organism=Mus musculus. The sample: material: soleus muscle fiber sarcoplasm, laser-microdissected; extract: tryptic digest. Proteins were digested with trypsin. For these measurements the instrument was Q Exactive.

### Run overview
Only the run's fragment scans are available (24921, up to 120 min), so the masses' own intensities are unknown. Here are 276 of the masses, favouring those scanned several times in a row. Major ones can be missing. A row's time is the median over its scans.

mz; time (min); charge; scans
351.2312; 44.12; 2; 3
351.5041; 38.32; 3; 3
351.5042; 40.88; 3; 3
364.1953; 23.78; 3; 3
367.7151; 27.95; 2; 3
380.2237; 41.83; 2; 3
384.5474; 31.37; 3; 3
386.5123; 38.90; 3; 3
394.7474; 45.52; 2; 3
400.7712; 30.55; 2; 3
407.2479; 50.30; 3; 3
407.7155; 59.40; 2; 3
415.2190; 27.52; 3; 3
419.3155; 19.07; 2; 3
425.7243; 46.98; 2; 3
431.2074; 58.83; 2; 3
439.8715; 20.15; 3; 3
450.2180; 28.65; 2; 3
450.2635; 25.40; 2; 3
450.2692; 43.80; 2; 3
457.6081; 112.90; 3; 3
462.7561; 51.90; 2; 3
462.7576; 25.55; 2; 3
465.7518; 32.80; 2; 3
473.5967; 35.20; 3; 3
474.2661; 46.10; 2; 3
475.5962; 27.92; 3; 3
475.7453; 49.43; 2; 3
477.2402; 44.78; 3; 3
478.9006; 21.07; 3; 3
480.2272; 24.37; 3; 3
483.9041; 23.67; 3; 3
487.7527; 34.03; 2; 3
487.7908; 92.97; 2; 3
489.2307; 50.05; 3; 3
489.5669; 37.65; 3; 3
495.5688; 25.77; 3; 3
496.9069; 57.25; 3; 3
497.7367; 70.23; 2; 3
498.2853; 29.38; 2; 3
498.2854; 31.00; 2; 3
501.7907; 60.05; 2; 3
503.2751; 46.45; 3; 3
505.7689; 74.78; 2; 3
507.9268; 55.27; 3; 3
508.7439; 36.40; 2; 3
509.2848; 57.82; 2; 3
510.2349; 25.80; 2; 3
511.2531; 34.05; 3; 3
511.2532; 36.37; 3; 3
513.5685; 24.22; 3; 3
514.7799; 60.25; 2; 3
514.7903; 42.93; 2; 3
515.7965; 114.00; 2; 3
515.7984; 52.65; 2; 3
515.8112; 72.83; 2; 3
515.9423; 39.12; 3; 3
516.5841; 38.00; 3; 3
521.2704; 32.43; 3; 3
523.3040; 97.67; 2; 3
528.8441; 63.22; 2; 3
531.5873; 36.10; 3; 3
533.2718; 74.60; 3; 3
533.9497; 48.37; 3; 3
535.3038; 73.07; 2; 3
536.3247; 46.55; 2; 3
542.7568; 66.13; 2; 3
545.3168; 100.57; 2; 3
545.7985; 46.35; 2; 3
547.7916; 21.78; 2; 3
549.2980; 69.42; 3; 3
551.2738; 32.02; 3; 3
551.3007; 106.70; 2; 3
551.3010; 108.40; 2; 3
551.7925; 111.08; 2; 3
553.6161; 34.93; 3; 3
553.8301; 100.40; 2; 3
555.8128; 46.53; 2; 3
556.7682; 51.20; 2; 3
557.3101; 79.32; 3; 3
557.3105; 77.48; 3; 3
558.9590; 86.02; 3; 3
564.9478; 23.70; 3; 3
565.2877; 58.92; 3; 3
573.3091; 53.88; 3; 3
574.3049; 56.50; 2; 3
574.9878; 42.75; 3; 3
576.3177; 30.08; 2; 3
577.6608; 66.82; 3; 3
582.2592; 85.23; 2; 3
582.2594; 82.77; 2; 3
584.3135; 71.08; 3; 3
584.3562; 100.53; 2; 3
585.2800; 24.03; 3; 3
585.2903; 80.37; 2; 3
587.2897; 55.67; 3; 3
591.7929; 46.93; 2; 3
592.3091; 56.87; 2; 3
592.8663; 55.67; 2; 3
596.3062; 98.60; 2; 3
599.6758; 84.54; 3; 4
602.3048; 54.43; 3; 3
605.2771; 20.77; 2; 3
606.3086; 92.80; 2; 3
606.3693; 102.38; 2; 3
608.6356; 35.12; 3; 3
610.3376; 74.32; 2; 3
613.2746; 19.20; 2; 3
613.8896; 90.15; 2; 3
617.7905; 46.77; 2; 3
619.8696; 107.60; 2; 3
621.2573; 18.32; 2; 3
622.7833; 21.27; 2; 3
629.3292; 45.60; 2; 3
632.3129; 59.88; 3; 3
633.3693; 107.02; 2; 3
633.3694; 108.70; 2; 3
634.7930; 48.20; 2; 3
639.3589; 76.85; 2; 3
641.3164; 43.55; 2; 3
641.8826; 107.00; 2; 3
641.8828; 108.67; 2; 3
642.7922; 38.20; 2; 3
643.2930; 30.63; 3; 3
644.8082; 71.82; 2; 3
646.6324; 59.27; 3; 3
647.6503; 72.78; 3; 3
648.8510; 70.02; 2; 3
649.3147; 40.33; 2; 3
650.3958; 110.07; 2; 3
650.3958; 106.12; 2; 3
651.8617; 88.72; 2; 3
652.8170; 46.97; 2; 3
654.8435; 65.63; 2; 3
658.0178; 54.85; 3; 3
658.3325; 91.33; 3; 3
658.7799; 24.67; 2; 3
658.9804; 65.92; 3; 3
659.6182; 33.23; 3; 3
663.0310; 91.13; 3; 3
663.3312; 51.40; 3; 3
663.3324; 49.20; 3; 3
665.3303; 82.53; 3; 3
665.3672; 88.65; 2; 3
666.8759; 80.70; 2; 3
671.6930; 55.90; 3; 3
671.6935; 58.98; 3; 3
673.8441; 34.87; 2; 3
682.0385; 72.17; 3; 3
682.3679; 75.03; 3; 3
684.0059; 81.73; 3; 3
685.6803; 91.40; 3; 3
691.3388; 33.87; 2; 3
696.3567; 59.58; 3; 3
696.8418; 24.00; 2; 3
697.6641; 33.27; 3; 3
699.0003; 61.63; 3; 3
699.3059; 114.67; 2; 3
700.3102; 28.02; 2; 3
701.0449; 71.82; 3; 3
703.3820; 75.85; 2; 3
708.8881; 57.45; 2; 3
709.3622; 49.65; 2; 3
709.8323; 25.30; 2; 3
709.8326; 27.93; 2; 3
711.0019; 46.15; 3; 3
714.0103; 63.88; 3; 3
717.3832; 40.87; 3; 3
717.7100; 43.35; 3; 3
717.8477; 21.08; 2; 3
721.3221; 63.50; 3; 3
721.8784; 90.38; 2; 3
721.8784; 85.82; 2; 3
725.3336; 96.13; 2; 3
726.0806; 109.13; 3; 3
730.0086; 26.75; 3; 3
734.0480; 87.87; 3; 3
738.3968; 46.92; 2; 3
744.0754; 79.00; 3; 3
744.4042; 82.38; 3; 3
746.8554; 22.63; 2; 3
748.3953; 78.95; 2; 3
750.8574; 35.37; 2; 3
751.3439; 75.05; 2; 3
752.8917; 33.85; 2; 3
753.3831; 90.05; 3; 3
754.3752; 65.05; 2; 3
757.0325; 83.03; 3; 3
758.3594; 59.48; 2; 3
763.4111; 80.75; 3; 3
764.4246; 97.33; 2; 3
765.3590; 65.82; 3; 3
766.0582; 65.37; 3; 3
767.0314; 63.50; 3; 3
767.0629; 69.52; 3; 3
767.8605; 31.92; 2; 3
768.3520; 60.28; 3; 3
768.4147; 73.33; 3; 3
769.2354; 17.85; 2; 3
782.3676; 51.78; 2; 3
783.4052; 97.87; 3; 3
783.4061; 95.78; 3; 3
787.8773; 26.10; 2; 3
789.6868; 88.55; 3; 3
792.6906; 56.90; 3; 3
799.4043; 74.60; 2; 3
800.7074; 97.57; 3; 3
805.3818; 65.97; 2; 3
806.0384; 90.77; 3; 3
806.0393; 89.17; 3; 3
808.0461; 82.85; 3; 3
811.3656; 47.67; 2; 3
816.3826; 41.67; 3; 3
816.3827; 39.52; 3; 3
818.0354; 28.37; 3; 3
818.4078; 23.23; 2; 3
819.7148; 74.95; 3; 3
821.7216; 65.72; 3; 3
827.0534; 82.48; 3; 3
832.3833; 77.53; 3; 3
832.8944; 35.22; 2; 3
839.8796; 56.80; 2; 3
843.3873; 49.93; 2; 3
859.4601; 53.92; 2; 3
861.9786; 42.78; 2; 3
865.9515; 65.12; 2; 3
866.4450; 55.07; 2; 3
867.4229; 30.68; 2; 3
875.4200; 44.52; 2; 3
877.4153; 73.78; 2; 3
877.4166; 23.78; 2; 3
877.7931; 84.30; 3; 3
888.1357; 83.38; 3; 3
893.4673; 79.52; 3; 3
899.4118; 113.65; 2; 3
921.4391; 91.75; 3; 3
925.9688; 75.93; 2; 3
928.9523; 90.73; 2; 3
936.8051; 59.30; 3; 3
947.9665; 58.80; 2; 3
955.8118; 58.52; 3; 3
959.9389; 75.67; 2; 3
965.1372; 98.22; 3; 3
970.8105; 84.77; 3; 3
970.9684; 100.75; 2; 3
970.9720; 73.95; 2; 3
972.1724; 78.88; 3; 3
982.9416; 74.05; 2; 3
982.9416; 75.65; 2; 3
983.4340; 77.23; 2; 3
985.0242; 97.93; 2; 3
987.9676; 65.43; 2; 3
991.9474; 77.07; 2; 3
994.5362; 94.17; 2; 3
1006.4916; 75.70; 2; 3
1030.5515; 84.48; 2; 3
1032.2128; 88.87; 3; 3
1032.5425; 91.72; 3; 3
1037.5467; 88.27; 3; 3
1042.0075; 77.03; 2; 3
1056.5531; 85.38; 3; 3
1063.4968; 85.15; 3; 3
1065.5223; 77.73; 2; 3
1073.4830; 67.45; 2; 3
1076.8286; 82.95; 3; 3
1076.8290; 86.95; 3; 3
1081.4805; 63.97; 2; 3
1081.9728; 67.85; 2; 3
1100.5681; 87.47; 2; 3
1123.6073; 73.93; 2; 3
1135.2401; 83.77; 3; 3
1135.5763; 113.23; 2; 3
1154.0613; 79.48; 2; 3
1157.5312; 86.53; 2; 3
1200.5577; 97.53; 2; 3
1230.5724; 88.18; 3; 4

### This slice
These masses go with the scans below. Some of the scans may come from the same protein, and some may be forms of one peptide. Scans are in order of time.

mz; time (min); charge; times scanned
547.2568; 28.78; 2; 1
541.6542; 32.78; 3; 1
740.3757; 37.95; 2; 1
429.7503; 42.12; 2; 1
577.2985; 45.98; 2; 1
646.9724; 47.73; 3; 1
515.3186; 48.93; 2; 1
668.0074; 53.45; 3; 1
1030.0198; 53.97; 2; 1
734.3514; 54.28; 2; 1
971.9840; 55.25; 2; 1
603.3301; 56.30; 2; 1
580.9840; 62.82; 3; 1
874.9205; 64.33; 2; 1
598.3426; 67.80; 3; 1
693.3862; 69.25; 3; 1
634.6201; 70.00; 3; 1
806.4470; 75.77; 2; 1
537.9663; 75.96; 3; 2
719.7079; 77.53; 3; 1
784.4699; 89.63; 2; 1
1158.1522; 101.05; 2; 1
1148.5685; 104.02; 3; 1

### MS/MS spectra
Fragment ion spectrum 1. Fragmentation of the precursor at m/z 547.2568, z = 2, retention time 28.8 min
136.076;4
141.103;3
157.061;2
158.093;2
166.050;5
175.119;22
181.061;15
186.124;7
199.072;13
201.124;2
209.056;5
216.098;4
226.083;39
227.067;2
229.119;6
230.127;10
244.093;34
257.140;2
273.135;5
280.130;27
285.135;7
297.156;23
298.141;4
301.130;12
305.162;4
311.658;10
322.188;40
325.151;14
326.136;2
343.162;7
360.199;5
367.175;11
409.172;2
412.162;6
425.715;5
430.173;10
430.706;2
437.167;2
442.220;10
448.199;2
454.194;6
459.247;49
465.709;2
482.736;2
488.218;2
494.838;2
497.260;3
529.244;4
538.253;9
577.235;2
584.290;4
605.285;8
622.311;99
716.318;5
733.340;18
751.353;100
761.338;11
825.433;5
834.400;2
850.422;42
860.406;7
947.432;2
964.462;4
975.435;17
Ion assignments: 136.076 -> Imm-Y | 158.093 -> y1-NH3 | 175.119 -> y1 | 201.124 -> internal VE-CO | 216.098 -> a2 | 226.083 -> b2-H2O | 227.067 -> b2-NH3 | 229.119 -> internal VE | 244.093 -> b2 | 257.140 -> internal HF-CO | 273.135 -> internal YH-CO | 285.135 -> internal HF | 301.130 -> internal YH | 305.162 -> y2-NH3 | 311.658 -> y4++ | 322.188 -> y2 | 325.151 -> b3-H2O | 326.136 -> b3-NH3 | 343.162 -> b3 | 367.175 -> y5-H2O++ | 412.162 -> internal EYH-H2O | 425.715 -> y6++ | 430.173 -> internal EYH | 442.220 -> y3-NH3 | 448.199 -> internal YHF | 454.194 -> b4-H2O | 459.247 -> y3 | 482.736 -> y7++ | 529.244 -> internal VEYH | 538.253 -> precursor-H2O++ | 605.285 -> y4-NH3 | 622.311 -> y4 | 733.340 -> y5-H2O | 751.353 -> y5 | 850.422 -> y6 | 947.432 -> y7-NH3 | 964.462 -> y7
Potential peptides:
1) ENVEYHFR (0.99)

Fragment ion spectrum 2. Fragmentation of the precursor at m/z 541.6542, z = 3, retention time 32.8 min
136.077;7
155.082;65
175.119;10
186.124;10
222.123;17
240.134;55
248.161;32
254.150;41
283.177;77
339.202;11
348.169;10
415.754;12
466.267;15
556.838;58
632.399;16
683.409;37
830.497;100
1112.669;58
Ion assignments: 155.082 -> internal PG | 186.124 -> internal GK | 240.134 -> b2-H2O | 248.161 -> y2 | 254.150 -> internal PGV | 283.177 -> internal KPG | 415.754 -> y8++ | 556.838 -> y11++ | 632.399 -> y6 | 683.409 -> y14++ | 830.497 -> y8 | 1112.669 -> y11
Potential peptides:
1) EKPGVPGKPTITAVTK (0.90)

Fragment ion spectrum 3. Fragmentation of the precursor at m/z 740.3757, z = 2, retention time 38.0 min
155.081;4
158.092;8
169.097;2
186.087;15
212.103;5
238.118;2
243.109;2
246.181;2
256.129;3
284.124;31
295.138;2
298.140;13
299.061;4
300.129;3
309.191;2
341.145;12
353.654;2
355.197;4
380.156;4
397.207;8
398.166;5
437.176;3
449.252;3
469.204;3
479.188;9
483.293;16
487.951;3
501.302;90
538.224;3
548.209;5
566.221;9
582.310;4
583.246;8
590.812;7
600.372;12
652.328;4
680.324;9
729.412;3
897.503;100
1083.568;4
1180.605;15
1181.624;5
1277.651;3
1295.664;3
Ion assignments: 155.081 -> internal GP | 158.092 -> a2 | 169.097 -> internal PA | 186.087 -> b2 | 212.103 -> internal GGP | 238.118 -> internal PGT-H2O | 243.109 -> b3 | 246.181 -> y2 | 256.129 -> internal PGT | 284.124 -> internal PGE | 298.140 -> internal EPA | 300.129 -> b4 | 341.145 -> internal GPGE | 355.197 -> internal VPGT | 380.156 -> b5-NH3 | 397.207 -> internal PAEV | 437.176 -> b6-NH3 | 449.252 -> y9++ | 483.293 -> y5-H2O | 501.302 -> y5 | 566.221 -> b7-NH3 | 583.246 -> b7 | 590.812 -> y12++ | 600.372 -> y6 | 729.412 -> y7 | 897.503 -> y9 | 1083.568 -> y11
Potential peptides:
1) NAGGPGEPAEVPGTVK (0.99)

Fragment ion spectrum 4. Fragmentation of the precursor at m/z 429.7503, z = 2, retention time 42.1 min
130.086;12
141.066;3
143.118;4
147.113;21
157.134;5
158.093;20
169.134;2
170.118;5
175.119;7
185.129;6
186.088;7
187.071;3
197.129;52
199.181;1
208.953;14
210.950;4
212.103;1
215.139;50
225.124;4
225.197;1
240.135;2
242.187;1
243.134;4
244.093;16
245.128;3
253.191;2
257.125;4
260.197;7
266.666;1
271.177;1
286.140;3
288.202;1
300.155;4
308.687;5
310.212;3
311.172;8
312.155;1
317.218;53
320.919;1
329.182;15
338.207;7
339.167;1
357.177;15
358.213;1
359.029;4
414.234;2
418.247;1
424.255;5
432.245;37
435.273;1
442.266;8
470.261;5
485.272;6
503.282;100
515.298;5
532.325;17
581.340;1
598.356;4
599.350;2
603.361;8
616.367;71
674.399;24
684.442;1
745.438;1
Ion assignments: 130.086 -> y1-NH3 | 147.113 -> y1 | 157.134 -> internal IA-CO | 185.129 -> internal IA | 187.071 -> internal AD | 215.139 -> a2 | 225.124 -> b2-H2O | 242.187 -> y2-H2O | 243.134 -> b2 | 244.093 -> internal ADG | 260.197 -> y2 | 286.140 -> internal DGL | 300.155 -> internal IAD | 308.687 -> y6++ | 317.218 -> y3 | 338.207 -> b3-H2O | 357.177 -> internal IADG | 414.234 -> y4-H2O | 432.245 -> y4 | 485.272 -> y5-H2O | 503.282 -> y5 | 598.356 -> y6-H2O | 616.367 -> y6
Potential peptides:
1) EIIADGLK (0.99)

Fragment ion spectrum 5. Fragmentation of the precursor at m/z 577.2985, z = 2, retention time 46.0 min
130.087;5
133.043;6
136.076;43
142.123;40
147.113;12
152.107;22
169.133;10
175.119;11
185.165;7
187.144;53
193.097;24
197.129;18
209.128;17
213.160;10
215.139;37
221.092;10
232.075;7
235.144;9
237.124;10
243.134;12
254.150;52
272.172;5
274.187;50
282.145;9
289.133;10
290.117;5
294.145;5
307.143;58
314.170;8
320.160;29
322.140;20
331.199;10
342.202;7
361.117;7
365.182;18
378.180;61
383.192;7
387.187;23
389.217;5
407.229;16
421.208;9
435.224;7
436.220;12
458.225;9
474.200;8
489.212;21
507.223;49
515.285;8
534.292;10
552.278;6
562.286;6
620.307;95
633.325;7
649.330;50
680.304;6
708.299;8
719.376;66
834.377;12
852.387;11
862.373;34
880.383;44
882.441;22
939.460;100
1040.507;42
Ion assignments: 130.087 -> y1-NH3 | 133.043 -> Imm-C(cam) | 136.076 -> Imm-Y | 147.113 -> y1 | 185.165 -> internal VL-CO | 187.144 -> a2 | 193.097 -> internal GY-CO | 197.129 -> b2-H2O | 213.160 -> internal VL | 215.139 -> b2 | 221.092 -> internal GY | 232.075 -> internal AC[+57.0215] | 243.134 -> internal LE | 254.150 -> b3-H2O | 289.133 -> y2-H2O | 290.117 -> y2-NH3 | 307.143 -> y2 | 314.170 -> internal LEA | 320.160 -> internal GYV | 322.140 -> internal TGY | 342.202 -> internal VLE | 361.117 -> internal EAC[+57.0215] | 378.180 -> y3 | 407.229 -> a4 | 421.208 -> internal TGYV | 435.224 -> b4 | 474.200 -> internal LEAC[+57.0215] | 489.212 -> y4-H2O | 507.223 -> y4 | 534.292 -> b5 | 620.307 -> y5 | 719.376 -> y6 | 882.441 -> y7 | 939.460 -> y8 | 1040.507 -> y9
Potential peptides:
1) LTGYVLEAC[+57.0215]K (0.99)

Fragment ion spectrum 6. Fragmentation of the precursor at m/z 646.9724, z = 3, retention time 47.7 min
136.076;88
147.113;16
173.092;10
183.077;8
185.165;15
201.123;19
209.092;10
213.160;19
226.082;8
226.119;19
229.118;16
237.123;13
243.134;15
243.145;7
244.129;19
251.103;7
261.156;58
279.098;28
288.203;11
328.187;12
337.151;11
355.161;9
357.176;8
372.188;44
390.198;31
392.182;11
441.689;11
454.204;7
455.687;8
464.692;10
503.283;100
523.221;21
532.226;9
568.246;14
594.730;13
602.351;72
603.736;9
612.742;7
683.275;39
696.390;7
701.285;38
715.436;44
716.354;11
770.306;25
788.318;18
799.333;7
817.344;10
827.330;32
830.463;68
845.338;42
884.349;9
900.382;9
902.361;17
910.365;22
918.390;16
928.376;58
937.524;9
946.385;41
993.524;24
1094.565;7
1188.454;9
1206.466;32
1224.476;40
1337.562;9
Ion assignments: 136.076 -> Imm-Y | 147.113 -> y1 | 173.092 -> a2 | 183.077 -> b2-H2O | 185.165 -> internal LV-CO | 201.123 -> internal DL-CO | 213.160 -> internal LV | 229.118 -> internal DL | 243.134 -> internal LE | 243.145 -> y2-H2O | 244.129 -> y2-NH3 | 251.103 -> internal YD-CO | 261.156 -> y2 | 279.098 -> internal YD | 328.187 -> internal DLV | 357.176 -> internal LEN | 372.188 -> y3-H2O | 390.198 -> y3 | 392.182 -> internal YDL | 454.204 -> b4-H2O | 464.692 -> b9-H2O++ | 503.283 -> y4 | 568.246 -> b5-H2O | 602.351 -> y5 | 603.736 -> b11-H2O++ | 612.742 -> b11++ | 683.275 -> b6-H2O | 701.285 -> b6 | 715.436 -> y6 | 770.306 -> b7-H2O | 788.318 -> b7 | 817.344 -> a8 | 827.330 -> b8-H2O | 830.463 -> y7 | 845.338 -> b8 | 918.390 -> a9 | 928.376 -> b9-H2O | 946.385 -> b9 | 993.524 -> y8 | 1094.565 -> y9 | 1206.466 -> b11-H2O | 1224.476 -> b11 | 1337.562 -> b12
Potential peptides:
1) EADRNDSGTYDLVLENK (0.99)

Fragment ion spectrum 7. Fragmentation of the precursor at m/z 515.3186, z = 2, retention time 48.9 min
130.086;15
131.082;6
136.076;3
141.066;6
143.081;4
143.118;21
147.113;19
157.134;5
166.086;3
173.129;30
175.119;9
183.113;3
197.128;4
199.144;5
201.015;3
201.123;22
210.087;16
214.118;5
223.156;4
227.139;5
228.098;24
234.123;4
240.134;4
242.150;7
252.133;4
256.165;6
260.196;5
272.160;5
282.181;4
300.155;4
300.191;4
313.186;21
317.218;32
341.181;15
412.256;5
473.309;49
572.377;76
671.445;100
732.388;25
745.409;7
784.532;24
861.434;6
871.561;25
Ion assignments: 130.086 -> y1-NH3 | 131.082 -> a2 | 141.066 -> b2-H2O | 147.113 -> y1 | 173.129 -> internal SL-CO | 183.113 -> internal SL-H2O | 199.144 -> internal VV | 201.123 -> internal SL | 214.118 -> internal K[+27.9949]G | 228.098 -> b3-H2O | 256.165 -> internal VK[+27.9949] | 260.196 -> y2 | 300.191 -> y3-NH3 | 313.186 -> internal VK[+27.9949]G | 317.218 -> y3 | 341.181 -> b4-H2O | 412.256 -> internal VVK[+27.9949]G | 473.309 -> y4 | 572.377 -> y5 | 671.445 -> y6 | 784.532 -> y7 | 871.561 -> y8
Potential peptides:
1) GTSLVVK[+27.9949]GLK (0.90)

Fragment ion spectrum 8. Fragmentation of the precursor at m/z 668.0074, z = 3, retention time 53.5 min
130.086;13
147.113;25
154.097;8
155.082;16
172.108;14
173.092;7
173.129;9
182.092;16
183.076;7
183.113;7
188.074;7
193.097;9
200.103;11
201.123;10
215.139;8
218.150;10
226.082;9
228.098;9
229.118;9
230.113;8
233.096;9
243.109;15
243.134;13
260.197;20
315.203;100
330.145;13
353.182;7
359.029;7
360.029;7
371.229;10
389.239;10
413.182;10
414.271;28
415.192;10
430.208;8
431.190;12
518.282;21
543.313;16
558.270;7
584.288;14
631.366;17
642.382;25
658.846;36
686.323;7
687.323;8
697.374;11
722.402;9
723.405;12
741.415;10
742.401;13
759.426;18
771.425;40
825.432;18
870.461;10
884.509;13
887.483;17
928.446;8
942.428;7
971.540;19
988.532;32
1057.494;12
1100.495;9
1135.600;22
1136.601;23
Ion assignments: 130.086 -> y1-NH3 | 147.113 -> y1 | 155.082 -> b2-H2O | 173.092 -> b2 | 201.123 -> y2-NH3 | 218.150 -> y2 | 230.113 -> internal GTA | 243.109 -> internal QGG | 315.203 -> y3 | 414.271 -> y4 | 415.192 -> b4 | 543.313 -> y5 | 642.382 -> y6 | 771.425 -> y7 | 884.509 -> y8 | 942.428 -> b11-H2O | 971.540 -> y9 | 1100.495 -> b13-H2O
Potential peptides:
1) ATNQGGSVSGTASLEVEVPAK (0.99)

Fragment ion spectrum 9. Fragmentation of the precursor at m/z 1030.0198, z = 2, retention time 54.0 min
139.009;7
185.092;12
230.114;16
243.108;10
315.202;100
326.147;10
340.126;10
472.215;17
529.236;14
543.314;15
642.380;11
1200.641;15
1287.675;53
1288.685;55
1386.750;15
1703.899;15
Ion assignments: 230.114 -> b2 | 243.108 -> internal NQ | 315.202 -> y3 | 326.147 -> b3-H2O | 472.215 -> b4 | 529.236 -> b5 | 543.314 -> y5 | 642.380 -> y6 | 1200.641 -> y12 | 1287.675 -> y13 | 1288.685 -> y13 13C | 1386.750 -> y14
Potential peptides:
1) [+57.0215]-ATNQGGSVSGTASLEVEVPAK (0.35)

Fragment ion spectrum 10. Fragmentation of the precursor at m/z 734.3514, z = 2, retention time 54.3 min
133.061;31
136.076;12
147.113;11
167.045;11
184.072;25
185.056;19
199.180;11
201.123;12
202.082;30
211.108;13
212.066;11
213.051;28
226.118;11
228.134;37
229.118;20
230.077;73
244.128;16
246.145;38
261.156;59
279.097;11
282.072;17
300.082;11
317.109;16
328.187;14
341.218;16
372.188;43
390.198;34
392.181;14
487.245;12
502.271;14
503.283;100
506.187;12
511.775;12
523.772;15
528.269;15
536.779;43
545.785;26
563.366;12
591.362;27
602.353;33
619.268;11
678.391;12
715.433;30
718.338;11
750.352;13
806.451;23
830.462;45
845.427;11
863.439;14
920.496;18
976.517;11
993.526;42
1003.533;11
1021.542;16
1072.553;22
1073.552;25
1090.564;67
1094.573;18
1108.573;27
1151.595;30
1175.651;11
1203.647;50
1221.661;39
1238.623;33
Compared with scan 6, this peptide measures about 471.21 Da lighter. Recurring here: that scan's y2, y3, y4, y5, y6, y7, y8 and y9. Moved by the same mass: scan 6's b6 to 230.077 (b2 here), b7 to 317.109 (b3 here).
Ion assignments: 136.076 -> Imm-Y | 147.113 -> y1 | 201.123 -> internal DL-CO | 202.082 -> a2 | 212.066 -> b2-H2O | 213.051 -> b2-NH3 | 229.118 -> internal DL | 230.077 -> b2 | 244.128 -> y2-NH3 | 261.156 -> y2 | 279.097 -> internal YD | 300.082 -> b3-NH3 | 317.109 -> b3 | 328.187 -> internal DLV | 372.188 -> y3-H2O | 390.198 -> y3 | 392.181 -> internal YDL | 503.283 -> y4 | 602.353 -> y5 | 715.433 -> y6 | 830.462 -> y7 | 993.526 -> y8 | 1094.573 -> y9 | 1151.595 -> y10 | 1238.623 -> y11
Potential peptides:
1) NDSGTYDLVLENK (0.99)

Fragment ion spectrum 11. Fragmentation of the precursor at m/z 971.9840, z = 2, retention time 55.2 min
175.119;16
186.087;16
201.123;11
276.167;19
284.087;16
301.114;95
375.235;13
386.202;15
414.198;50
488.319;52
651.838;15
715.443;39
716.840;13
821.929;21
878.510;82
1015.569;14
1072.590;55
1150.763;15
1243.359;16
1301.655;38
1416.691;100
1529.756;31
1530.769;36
Ion assignments: 175.119 -> y1 | 186.087 -> b2 | 201.123 -> internal VT | 276.167 -> y2 | 284.087 -> b3-NH3 | 301.114 -> b3 | 375.235 -> y3 | 386.202 -> a4 | 414.198 -> b4 | 488.319 -> y4 | 715.443 -> y6 | 821.929 -> y14++ | 878.510 -> y7 | 1015.569 -> y8 | 1072.590 -> y9 | 1301.655 -> y11 | 1416.691 -> y12
Potential peptides:
1) GQDLIDNN[+0.9840]GHYQVIVTR (0.95)

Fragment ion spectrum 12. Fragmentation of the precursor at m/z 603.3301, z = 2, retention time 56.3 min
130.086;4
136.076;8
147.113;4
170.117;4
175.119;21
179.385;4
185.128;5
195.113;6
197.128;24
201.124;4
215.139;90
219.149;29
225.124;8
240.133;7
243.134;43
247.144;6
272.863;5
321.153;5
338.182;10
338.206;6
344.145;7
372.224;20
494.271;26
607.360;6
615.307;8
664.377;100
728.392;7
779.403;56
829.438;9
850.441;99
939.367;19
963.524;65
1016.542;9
Against scan 4, the neutral mass is about 347.16 Da heavier. Recurring here: that scan's b2. Moved by the same mass: that scan's y1 to 494.271 (y3 here), y2 to 607.360 (y4 here), y3 to 664.377 (y5 here), y4 to 779.403 (y6 here), y5 to 850.441 (y7 here).
Ion assignments: 136.076 -> Imm-Y | 175.119 -> y1 | 185.128 -> internal IA | 215.139 -> a2 | 225.124 -> b2-H2O | 243.134 -> b2 | 321.153 -> y2-NH3 | 338.182 -> y2 | 338.206 -> b3-H2O | 494.271 -> y3 | 607.360 -> y4 | 664.377 -> y5 | 779.403 -> y6 | 850.441 -> y7 | 963.524 -> y8
Potential peptides:
1) EIIADGLK[+27.9949]YR (0.90)

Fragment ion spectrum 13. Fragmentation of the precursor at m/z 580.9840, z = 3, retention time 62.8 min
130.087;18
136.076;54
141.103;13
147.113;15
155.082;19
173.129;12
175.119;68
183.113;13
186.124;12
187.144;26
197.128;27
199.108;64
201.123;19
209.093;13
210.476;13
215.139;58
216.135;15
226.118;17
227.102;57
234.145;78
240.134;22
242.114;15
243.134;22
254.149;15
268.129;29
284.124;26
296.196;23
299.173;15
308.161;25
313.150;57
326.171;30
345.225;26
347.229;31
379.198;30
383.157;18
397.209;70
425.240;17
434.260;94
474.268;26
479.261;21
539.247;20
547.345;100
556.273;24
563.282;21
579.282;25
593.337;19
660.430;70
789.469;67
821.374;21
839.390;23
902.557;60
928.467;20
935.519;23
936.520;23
Ion assignments: 130.087 -> y1-NH3 | 147.113 -> y1 | 155.082 -> internal PG | 173.129 -> internal LS-CO | 183.113 -> internal LS-H2O | 201.123 -> internal LS | 215.139 -> internal EL-CO | 216.135 -> a2 | 226.118 -> b2-H2O | 227.102 -> b2-NH3 | 234.145 -> y2 | 243.134 -> internal EL | 284.124 -> internal PGE | 313.150 -> internal PSQ | 347.229 -> y3 | 397.209 -> internal PGEL | 434.260 -> y4 | 539.247 -> b5-NH3 | 547.345 -> y5 | 556.273 -> b5 | 593.337 -> y11++ | 660.430 -> y6 | 789.469 -> y7 | 821.374 -> b8-H2O | 839.390 -> b8 | 902.557 -> y8
Potential peptides:
1) DKPSQPGELEILSISK (0.99)

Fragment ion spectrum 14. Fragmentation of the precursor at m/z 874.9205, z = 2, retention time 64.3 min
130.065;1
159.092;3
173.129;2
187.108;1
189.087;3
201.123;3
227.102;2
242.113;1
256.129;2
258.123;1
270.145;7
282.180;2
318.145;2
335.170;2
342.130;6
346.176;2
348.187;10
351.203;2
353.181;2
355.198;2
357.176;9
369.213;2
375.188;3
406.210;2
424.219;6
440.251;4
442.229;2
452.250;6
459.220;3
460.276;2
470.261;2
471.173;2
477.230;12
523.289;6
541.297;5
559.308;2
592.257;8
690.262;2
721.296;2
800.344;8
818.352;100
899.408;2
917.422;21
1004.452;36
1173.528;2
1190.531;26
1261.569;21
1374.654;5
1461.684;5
Ion assignments: 159.092 -> Imm-W | 173.129 -> internal SL-CO | 187.108 -> internal SV | 189.087 -> b2 | 201.123 -> internal SL | 227.102 -> internal PE | 258.123 -> internal AW | 270.145 -> b3-H2O | 342.130 -> internal PED | 348.187 -> y4 | 357.176 -> b4-H2O | 375.188 -> b4 | 470.261 -> b5-H2O | 471.173 -> internal PEDE | 477.230 -> y5 | 541.297 -> b6-H2O | 559.308 -> b6 | 592.257 -> y6 | 721.296 -> y7 | 800.344 -> y8-H2O | 818.352 -> y8 | 899.408 -> y9-H2O | 917.422 -> y9 | 1004.452 -> y10 | 1190.531 -> y11 | 1261.569 -> y12 | 1374.654 -> y13 | 1461.684 -> y14
Potential peptides:
1) TSVSLAWSVPEDEGGSK (0.99)

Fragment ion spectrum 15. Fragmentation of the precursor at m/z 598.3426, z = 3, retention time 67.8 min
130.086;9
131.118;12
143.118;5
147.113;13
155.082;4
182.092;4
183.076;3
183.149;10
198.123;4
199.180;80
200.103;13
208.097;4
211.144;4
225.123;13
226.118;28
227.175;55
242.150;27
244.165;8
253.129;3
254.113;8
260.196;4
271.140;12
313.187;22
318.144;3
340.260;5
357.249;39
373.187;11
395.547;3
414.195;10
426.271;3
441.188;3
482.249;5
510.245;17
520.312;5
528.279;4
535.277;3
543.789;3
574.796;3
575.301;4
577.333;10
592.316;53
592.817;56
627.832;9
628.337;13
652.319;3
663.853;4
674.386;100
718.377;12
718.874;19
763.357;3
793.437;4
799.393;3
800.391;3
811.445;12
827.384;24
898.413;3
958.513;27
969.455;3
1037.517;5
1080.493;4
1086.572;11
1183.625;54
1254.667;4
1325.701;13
Ion assignments: 130.086 -> y1-NH3 | 147.113 -> y1 | 155.082 -> internal PG | 183.149 -> internal PL-CO | 198.123 -> internal PQ-CO | 199.180 -> a2 | 200.103 -> internal QA | 211.144 -> internal PL | 226.118 -> internal PQ | 227.175 -> b2 | 242.150 -> internal LQ | 260.196 -> y2 | 271.140 -> internal QAA | 313.187 -> internal LQA | 318.144 -> internal PGY | 340.260 -> b3 | 357.249 -> y3 | 373.187 -> internal PQF | 426.271 -> internal LLQA | 510.245 -> internal PQFH | 520.312 -> y4 | 528.279 -> internal PGYPL | 535.277 -> y9-NH3++ | 543.789 -> y9++ | 577.333 -> y5 | 592.316 -> y10++ | 592.817 -> y10++ 13C | 627.832 -> y11++ | 628.337 -> y11++ 13C | 674.386 -> y6 | 811.445 -> y7 | 958.513 -> y8 | 1086.572 -> y9 | 1183.625 -> y10 | 1254.667 -> y11 | 1325.701 -> y12
Potential peptides:
1) LLLQAAPQFHPGYPLK (0.99)

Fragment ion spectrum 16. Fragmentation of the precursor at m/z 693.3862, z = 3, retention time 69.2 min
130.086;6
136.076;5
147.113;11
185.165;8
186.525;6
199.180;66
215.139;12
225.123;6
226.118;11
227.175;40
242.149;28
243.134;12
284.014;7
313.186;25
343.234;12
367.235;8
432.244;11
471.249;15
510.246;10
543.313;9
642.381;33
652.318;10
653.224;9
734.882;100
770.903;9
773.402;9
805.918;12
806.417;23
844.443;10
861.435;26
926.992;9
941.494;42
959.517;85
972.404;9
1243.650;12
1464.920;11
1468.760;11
Ion assignments: 130.086 -> y1-NH3 | 136.076 -> Imm-Y | 147.113 -> y1 | 199.180 -> a2 | 226.118 -> internal PQ | 227.175 -> b2 | 242.149 -> internal LQ | 313.186 -> internal LQA | 367.235 -> internal PLK[+27.9949] | 432.244 -> y3 | 510.246 -> internal PQFH | 642.381 -> y5 | 734.882 -> y12++ | 805.918 -> y14++ | 861.435 -> y15-NH3++ | 959.517 -> y8 | 1243.650 -> y10 | 1468.760 -> y12
Potential peptides:
1) LLLQAAPQFHPGYPLK[+27.9949]EK (0.40)

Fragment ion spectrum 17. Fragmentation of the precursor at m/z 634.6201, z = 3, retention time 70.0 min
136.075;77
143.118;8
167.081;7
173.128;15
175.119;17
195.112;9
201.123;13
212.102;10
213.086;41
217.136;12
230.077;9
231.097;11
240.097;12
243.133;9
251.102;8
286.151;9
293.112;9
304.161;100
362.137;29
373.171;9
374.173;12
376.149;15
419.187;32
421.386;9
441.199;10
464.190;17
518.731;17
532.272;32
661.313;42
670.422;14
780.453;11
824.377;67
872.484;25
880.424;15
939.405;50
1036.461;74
Ion assignments: 136.075 -> Imm-Y | 173.128 -> a2 | 175.119 -> y1 | 201.123 -> b2 | 213.086 -> internal PD | 231.097 -> internal TE | 243.133 -> internal LE | 286.151 -> y2-H2O | 293.112 -> internal EY | 304.161 -> y2 | 362.137 -> internal TEM | 374.173 -> internal EML | 376.149 -> internal YPD | 419.187 -> y3 | 518.731 -> y8++ | 532.272 -> y4 | 661.313 -> y5 | 824.377 -> y6 | 939.405 -> y7 | 1036.461 -> y8
Potential peptides:
1) VTEMLEYPDYELDER (0.99)

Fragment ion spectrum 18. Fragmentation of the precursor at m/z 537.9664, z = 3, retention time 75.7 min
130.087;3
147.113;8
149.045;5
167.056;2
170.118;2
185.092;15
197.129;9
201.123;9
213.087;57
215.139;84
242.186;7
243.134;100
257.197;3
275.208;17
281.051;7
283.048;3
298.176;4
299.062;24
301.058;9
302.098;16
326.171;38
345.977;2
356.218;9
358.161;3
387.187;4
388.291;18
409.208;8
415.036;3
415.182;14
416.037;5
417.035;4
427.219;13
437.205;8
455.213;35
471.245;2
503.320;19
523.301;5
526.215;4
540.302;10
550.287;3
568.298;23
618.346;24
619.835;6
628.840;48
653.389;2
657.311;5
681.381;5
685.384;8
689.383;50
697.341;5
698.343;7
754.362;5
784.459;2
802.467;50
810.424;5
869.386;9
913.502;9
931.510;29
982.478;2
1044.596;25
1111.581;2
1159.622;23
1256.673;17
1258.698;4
Ion assignments: 130.087 -> y1-NH3 | 147.113 -> y1 | 185.092 -> internal PD-CO | 213.087 -> internal PD | 215.139 -> a2 | 242.186 -> internal LK | 243.134 -> b2 | 257.197 -> y2-H2O | 275.208 -> y2 | 302.098 -> internal ADD | 326.171 -> internal IPD | 356.218 -> b3 | 358.161 -> internal DLE | 388.291 -> y3 | 415.182 -> internal LADD | 455.213 -> internal EIPD | 471.245 -> internal DLEL | 503.320 -> y4 | 540.302 -> a5 | 550.287 -> b5-H2O | 568.298 -> b5 | 618.346 -> y5 | 619.835 -> y11-H2O++ | 628.840 -> y11++ | 653.389 -> a6 | 681.381 -> b6 | 685.384 -> y12++ | 689.383 -> y6 | 784.459 -> y7-H2O | 802.467 -> y7 | 810.424 -> b7 | 913.502 -> y8-H2O | 931.510 -> y8 | 1044.596 -> y9 | 1159.622 -> y10 | 1256.673 -> y11
Potential peptides:
1) LEIPDLELADDLKK (0.99)

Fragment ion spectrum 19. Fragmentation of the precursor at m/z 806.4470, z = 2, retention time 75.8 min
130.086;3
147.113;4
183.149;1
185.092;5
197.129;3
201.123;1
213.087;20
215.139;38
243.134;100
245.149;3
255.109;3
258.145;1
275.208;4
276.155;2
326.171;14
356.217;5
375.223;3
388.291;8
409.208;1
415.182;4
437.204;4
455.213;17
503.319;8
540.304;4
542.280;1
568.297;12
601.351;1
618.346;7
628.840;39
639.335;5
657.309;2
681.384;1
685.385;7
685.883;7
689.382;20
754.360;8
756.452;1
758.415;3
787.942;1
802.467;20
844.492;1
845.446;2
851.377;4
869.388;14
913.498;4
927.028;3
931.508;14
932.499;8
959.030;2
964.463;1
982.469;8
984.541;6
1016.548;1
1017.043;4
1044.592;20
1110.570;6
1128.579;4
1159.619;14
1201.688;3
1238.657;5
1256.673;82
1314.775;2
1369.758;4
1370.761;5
Same neutral mass as scan 18, at another charge and at about the same time. Recurring here: that scan's y6, y7, y8, y9, y10, y11, y11++ and y12++.
Ion assignments: 130.086 -> y1-NH3 | 147.113 -> y1 | 185.092 -> internal PD-CO | 213.087 -> internal PD | 215.139 -> a2 | 243.134 -> b2 | 275.208 -> y2 | 326.171 -> internal IPD | 356.217 -> b3 | 388.291 -> y3 | 415.182 -> internal LADD | 455.213 -> internal EIPD | 503.319 -> y4 | 540.304 -> a5 | 568.297 -> b5 | 618.346 -> y5 | 628.840 -> y11++ | 639.335 -> internal PDLELA | 681.384 -> b6 | 685.385 -> y12++ | 685.883 -> y12++ 13C | 689.382 -> y6 | 802.467 -> y7 | 913.498 -> y8-H2O | 931.508 -> y8 | 1044.592 -> y9 | 1159.619 -> y10 | 1238.657 -> y11-H2O | 1256.673 -> y11 | 1369.758 -> y12 | 1370.761 -> y12 13C
Potential peptides:
1) LEIPDLELADDLKK (0.99)

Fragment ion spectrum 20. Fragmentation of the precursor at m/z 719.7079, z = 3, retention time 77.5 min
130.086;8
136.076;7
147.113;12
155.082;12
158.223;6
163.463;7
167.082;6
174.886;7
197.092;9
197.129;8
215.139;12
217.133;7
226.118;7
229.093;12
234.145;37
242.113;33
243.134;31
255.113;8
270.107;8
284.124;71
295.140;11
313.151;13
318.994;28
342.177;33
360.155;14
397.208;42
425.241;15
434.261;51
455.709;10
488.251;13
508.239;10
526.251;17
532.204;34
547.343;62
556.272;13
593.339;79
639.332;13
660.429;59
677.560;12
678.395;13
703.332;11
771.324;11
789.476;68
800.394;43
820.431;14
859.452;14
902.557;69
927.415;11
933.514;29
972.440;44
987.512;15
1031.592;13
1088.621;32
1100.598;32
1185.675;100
Compared with scan 13, this peptide measures about 416.17 Da heavier. Shared peaks include that scan's y1, y2, y4, y5, y6, y7, y8 and y11++. Moved by the same mass: that scan's b5 to 972.440 (b8 here).
Ion assignments: 130.086 -> y1-NH3 | 147.113 -> y1 | 155.082 -> internal PG | 215.139 -> internal EL-CO | 226.118 -> internal QP | 234.145 -> y2 | 242.113 -> a2 | 243.134 -> internal EL | 270.107 -> b2 | 284.124 -> internal PGE | 295.140 -> internal PSQ-H2O | 313.151 -> internal PSQ | 360.155 -> internal PFD | 397.208 -> internal PGEL | 434.261 -> y4 | 488.251 -> internal PFDK | 526.251 -> b9-H2O++ | 532.204 -> b4 | 547.343 -> y5 | 593.339 -> y11++ | 639.332 -> internal PGELEI | 660.429 -> y6 | 789.476 -> y7 | 902.557 -> y8 | 972.440 -> b8 | 1031.592 -> y9 | 1088.621 -> y10 | 1185.675 -> y11
Potential peptides:
1) [+57.0215]-DPFDKPSQPGELEILSISK (0.70)

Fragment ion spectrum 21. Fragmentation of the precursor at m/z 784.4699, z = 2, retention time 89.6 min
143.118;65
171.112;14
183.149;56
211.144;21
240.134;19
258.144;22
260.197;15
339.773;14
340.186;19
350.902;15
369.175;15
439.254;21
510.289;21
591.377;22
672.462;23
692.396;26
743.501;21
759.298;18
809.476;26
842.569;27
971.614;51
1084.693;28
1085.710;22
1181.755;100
Ion assignments: 143.118 -> a2 | 171.112 -> b2 | 183.149 -> internal PL-CO | 211.144 -> internal PL | 240.134 -> b3-H2O | 258.144 -> b3 | 260.197 -> y2 | 340.186 -> internal EPL | 369.175 -> b4-H2O | 439.254 -> internal PLEV | 510.289 -> internal PLEVA | 591.377 -> y11++ | 672.462 -> y6 | 743.501 -> y7 | 842.569 -> y8 | 971.614 -> y9 | 1084.693 -> y10 | 1181.755 -> y11
Potential peptides:
1) GISEPLEVASIVIIK (0.99)

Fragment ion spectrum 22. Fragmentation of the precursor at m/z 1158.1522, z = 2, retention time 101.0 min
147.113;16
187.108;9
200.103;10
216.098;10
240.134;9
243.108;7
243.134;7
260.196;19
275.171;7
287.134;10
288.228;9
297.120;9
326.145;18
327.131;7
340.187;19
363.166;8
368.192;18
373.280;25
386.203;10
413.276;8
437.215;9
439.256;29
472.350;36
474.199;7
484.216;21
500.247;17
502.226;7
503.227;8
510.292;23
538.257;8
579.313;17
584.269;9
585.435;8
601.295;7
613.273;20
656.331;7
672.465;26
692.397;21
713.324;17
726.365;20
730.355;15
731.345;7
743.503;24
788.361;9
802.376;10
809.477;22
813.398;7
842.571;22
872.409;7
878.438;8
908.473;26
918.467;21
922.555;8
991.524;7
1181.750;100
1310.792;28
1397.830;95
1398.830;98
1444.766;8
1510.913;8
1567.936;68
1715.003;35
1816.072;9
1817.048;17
Against scan 21, this peptide measures about 747.36 Da heavier. Shared peaks include scan 21's y2, y6, y7, y8 and y11. Shifted by that mass: that scan's b2 to 918.467 (b9 here).
Ion assignments: 147.113 -> y1 | 187.108 -> b2 | 200.103 -> internal AQ | 216.098 -> internal NT | 240.134 -> b3-H2O | 243.108 -> internal QN | 243.134 -> internal LE | 260.196 -> y2 | 287.134 -> internal SAQ | 340.187 -> internal EPL | 363.166 -> internal NTF | 368.192 -> b4-H2O | 373.280 -> y3 | 386.203 -> b4 | 413.276 -> internal SIVI | 439.256 -> internal PLEV | 472.350 -> y4 | 500.247 -> b5 | 510.292 -> internal PLEVA | 584.269 -> b6-NH3 | 585.435 -> y5 | 601.295 -> b6 | 672.465 -> y6 | 730.355 -> b7-H2O | 743.503 -> y7 | 788.361 -> b8-NH3 | 842.571 -> y8 | 918.467 -> b9 | 1181.750 -> y11 | 1310.792 -> y12 | 1397.830 -> y13 | 1398.830 -> y13 13C | 1510.913 -> y14 | 1567.936 -> y15 | 1715.003 -> y16
Potential peptides:
1) VSAQNTFGISEPLEVASIVIIK (0.99)

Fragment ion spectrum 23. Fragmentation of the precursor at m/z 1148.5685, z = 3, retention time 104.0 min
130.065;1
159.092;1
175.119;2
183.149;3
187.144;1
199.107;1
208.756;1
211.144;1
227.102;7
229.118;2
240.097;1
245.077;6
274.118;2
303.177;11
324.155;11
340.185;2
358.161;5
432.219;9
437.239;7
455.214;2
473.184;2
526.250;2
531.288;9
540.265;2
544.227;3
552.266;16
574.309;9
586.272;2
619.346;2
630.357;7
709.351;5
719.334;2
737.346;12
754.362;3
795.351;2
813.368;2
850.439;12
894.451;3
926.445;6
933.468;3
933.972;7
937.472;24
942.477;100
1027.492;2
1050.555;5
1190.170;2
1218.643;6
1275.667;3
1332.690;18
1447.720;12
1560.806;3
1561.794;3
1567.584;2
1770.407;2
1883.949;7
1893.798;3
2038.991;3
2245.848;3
Ion assignments: 159.092 -> Imm-W | 175.119 -> y1 | 183.149 -> internal PL-CO | 199.107 -> internal EP-CO | 211.144 -> internal PL | 227.102 -> internal EP | 229.118 -> b2 | 245.077 -> internal DE | 274.118 -> internal SW | 303.177 -> y2 | 324.155 -> internal EPP | 340.185 -> internal PEL | 358.161 -> b3 | 432.219 -> y3 | 437.239 -> internal PPEL | 455.214 -> internal PELD | 531.288 -> y4 | 552.266 -> internal PPELD | 574.309 -> y10++ | 586.272 -> b5 | 630.357 -> y5 | 850.439 -> y7 | 926.445 -> b9-H2O | 933.468 -> y18-H2O++ | 933.972 -> y18-NH3++ | 937.472 -> y8 | 942.477 -> y18++ | 1027.492 -> b10-H2O | 1050.555 -> y9 | 1218.643 -> y11 | 1275.667 -> y12 | 1332.690 -> y13 | 1447.720 -> y14 | 1560.806 -> y15 | 1883.949 -> y18
Potential peptides:
1) IDEIDATSVTISWEPPELDGGAPLSGYVVEQR (0.99)

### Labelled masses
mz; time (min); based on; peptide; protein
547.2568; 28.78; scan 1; ENVEYHFR; Ttn
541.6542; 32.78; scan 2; EKPGVPGKPTITAVTK; Ttn
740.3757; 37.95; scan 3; NAGGPGEPAEVPGTVK; Ttn
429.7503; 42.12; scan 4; EIIADGLK; Ttn
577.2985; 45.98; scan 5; LTGYVLEAC[+57.0215]K; Ttn
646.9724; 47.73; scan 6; EADRNDSGTYDLVLENK; Ttn
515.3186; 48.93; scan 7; GTSLVVK[+27.9949]GLK; Ttn
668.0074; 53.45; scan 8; ATNQGGSVSGTASLEVEVPAK; Ttn
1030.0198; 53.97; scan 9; [+57.0215]-ATNQGGSVSGTASLEVEVPAK (only a guess); Ttn, if the peptide is right
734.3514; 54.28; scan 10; NDSGTYDLVLENK; Ttn
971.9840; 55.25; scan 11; GQDLIDNN[+0.9840]GHYQVIVTR; Ttn
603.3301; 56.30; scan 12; EIIADGLK[+27.9949]YR; Ttn
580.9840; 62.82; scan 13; DKPSQPGELEILSISK; Ttn
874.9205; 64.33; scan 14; TSVSLAWSVPEDEGGSK; Ttn
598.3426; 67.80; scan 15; LLLQAAPQFHPGYPLK; Ttn
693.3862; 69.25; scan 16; LLLQAAPQFHPGYPLK[+27.9949]EK (only a guess); Ttn, if the peptide is right
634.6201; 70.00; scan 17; VTEMLEYPDYELDER; Ttn
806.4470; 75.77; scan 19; LEIPDLELADDLKK; Ttn
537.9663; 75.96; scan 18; LEIPDLELADDLKK; Ttn
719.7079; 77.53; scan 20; [+57.0215]-DPFDKPSQPGELEILSISK (uncertain); Ttn, if the peptide is right
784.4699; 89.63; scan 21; GISEPLEVASIVIIK; Ttn
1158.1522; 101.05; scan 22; VSAQNTFGISEPLEVASIVIIK; Ttn
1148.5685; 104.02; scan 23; IDEIDATSVTISWEPPELDGGAPLSGYVVEQR; Ttn

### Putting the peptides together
- Scans 1, 2, 3, 4, 5, 6, 7, 8, 10, 11, 12, 13, 14, 15, 17, 18, 19, 21, 22 and 23: 19 peptides of Titin (Ttn, A2ASS6). These scans cover residues 31230-31243, 31455-31464, 31630-31661, 31836-31852, 31900-31930, 31985-32001, 32073-32090, 32218-32233, 32409-32424, 32587-32608, 32612-32627, 32756-32765, 32793-32813 and 32853-32869 of its 35213 residues. Scans 9, 16 and 20 may belong here too.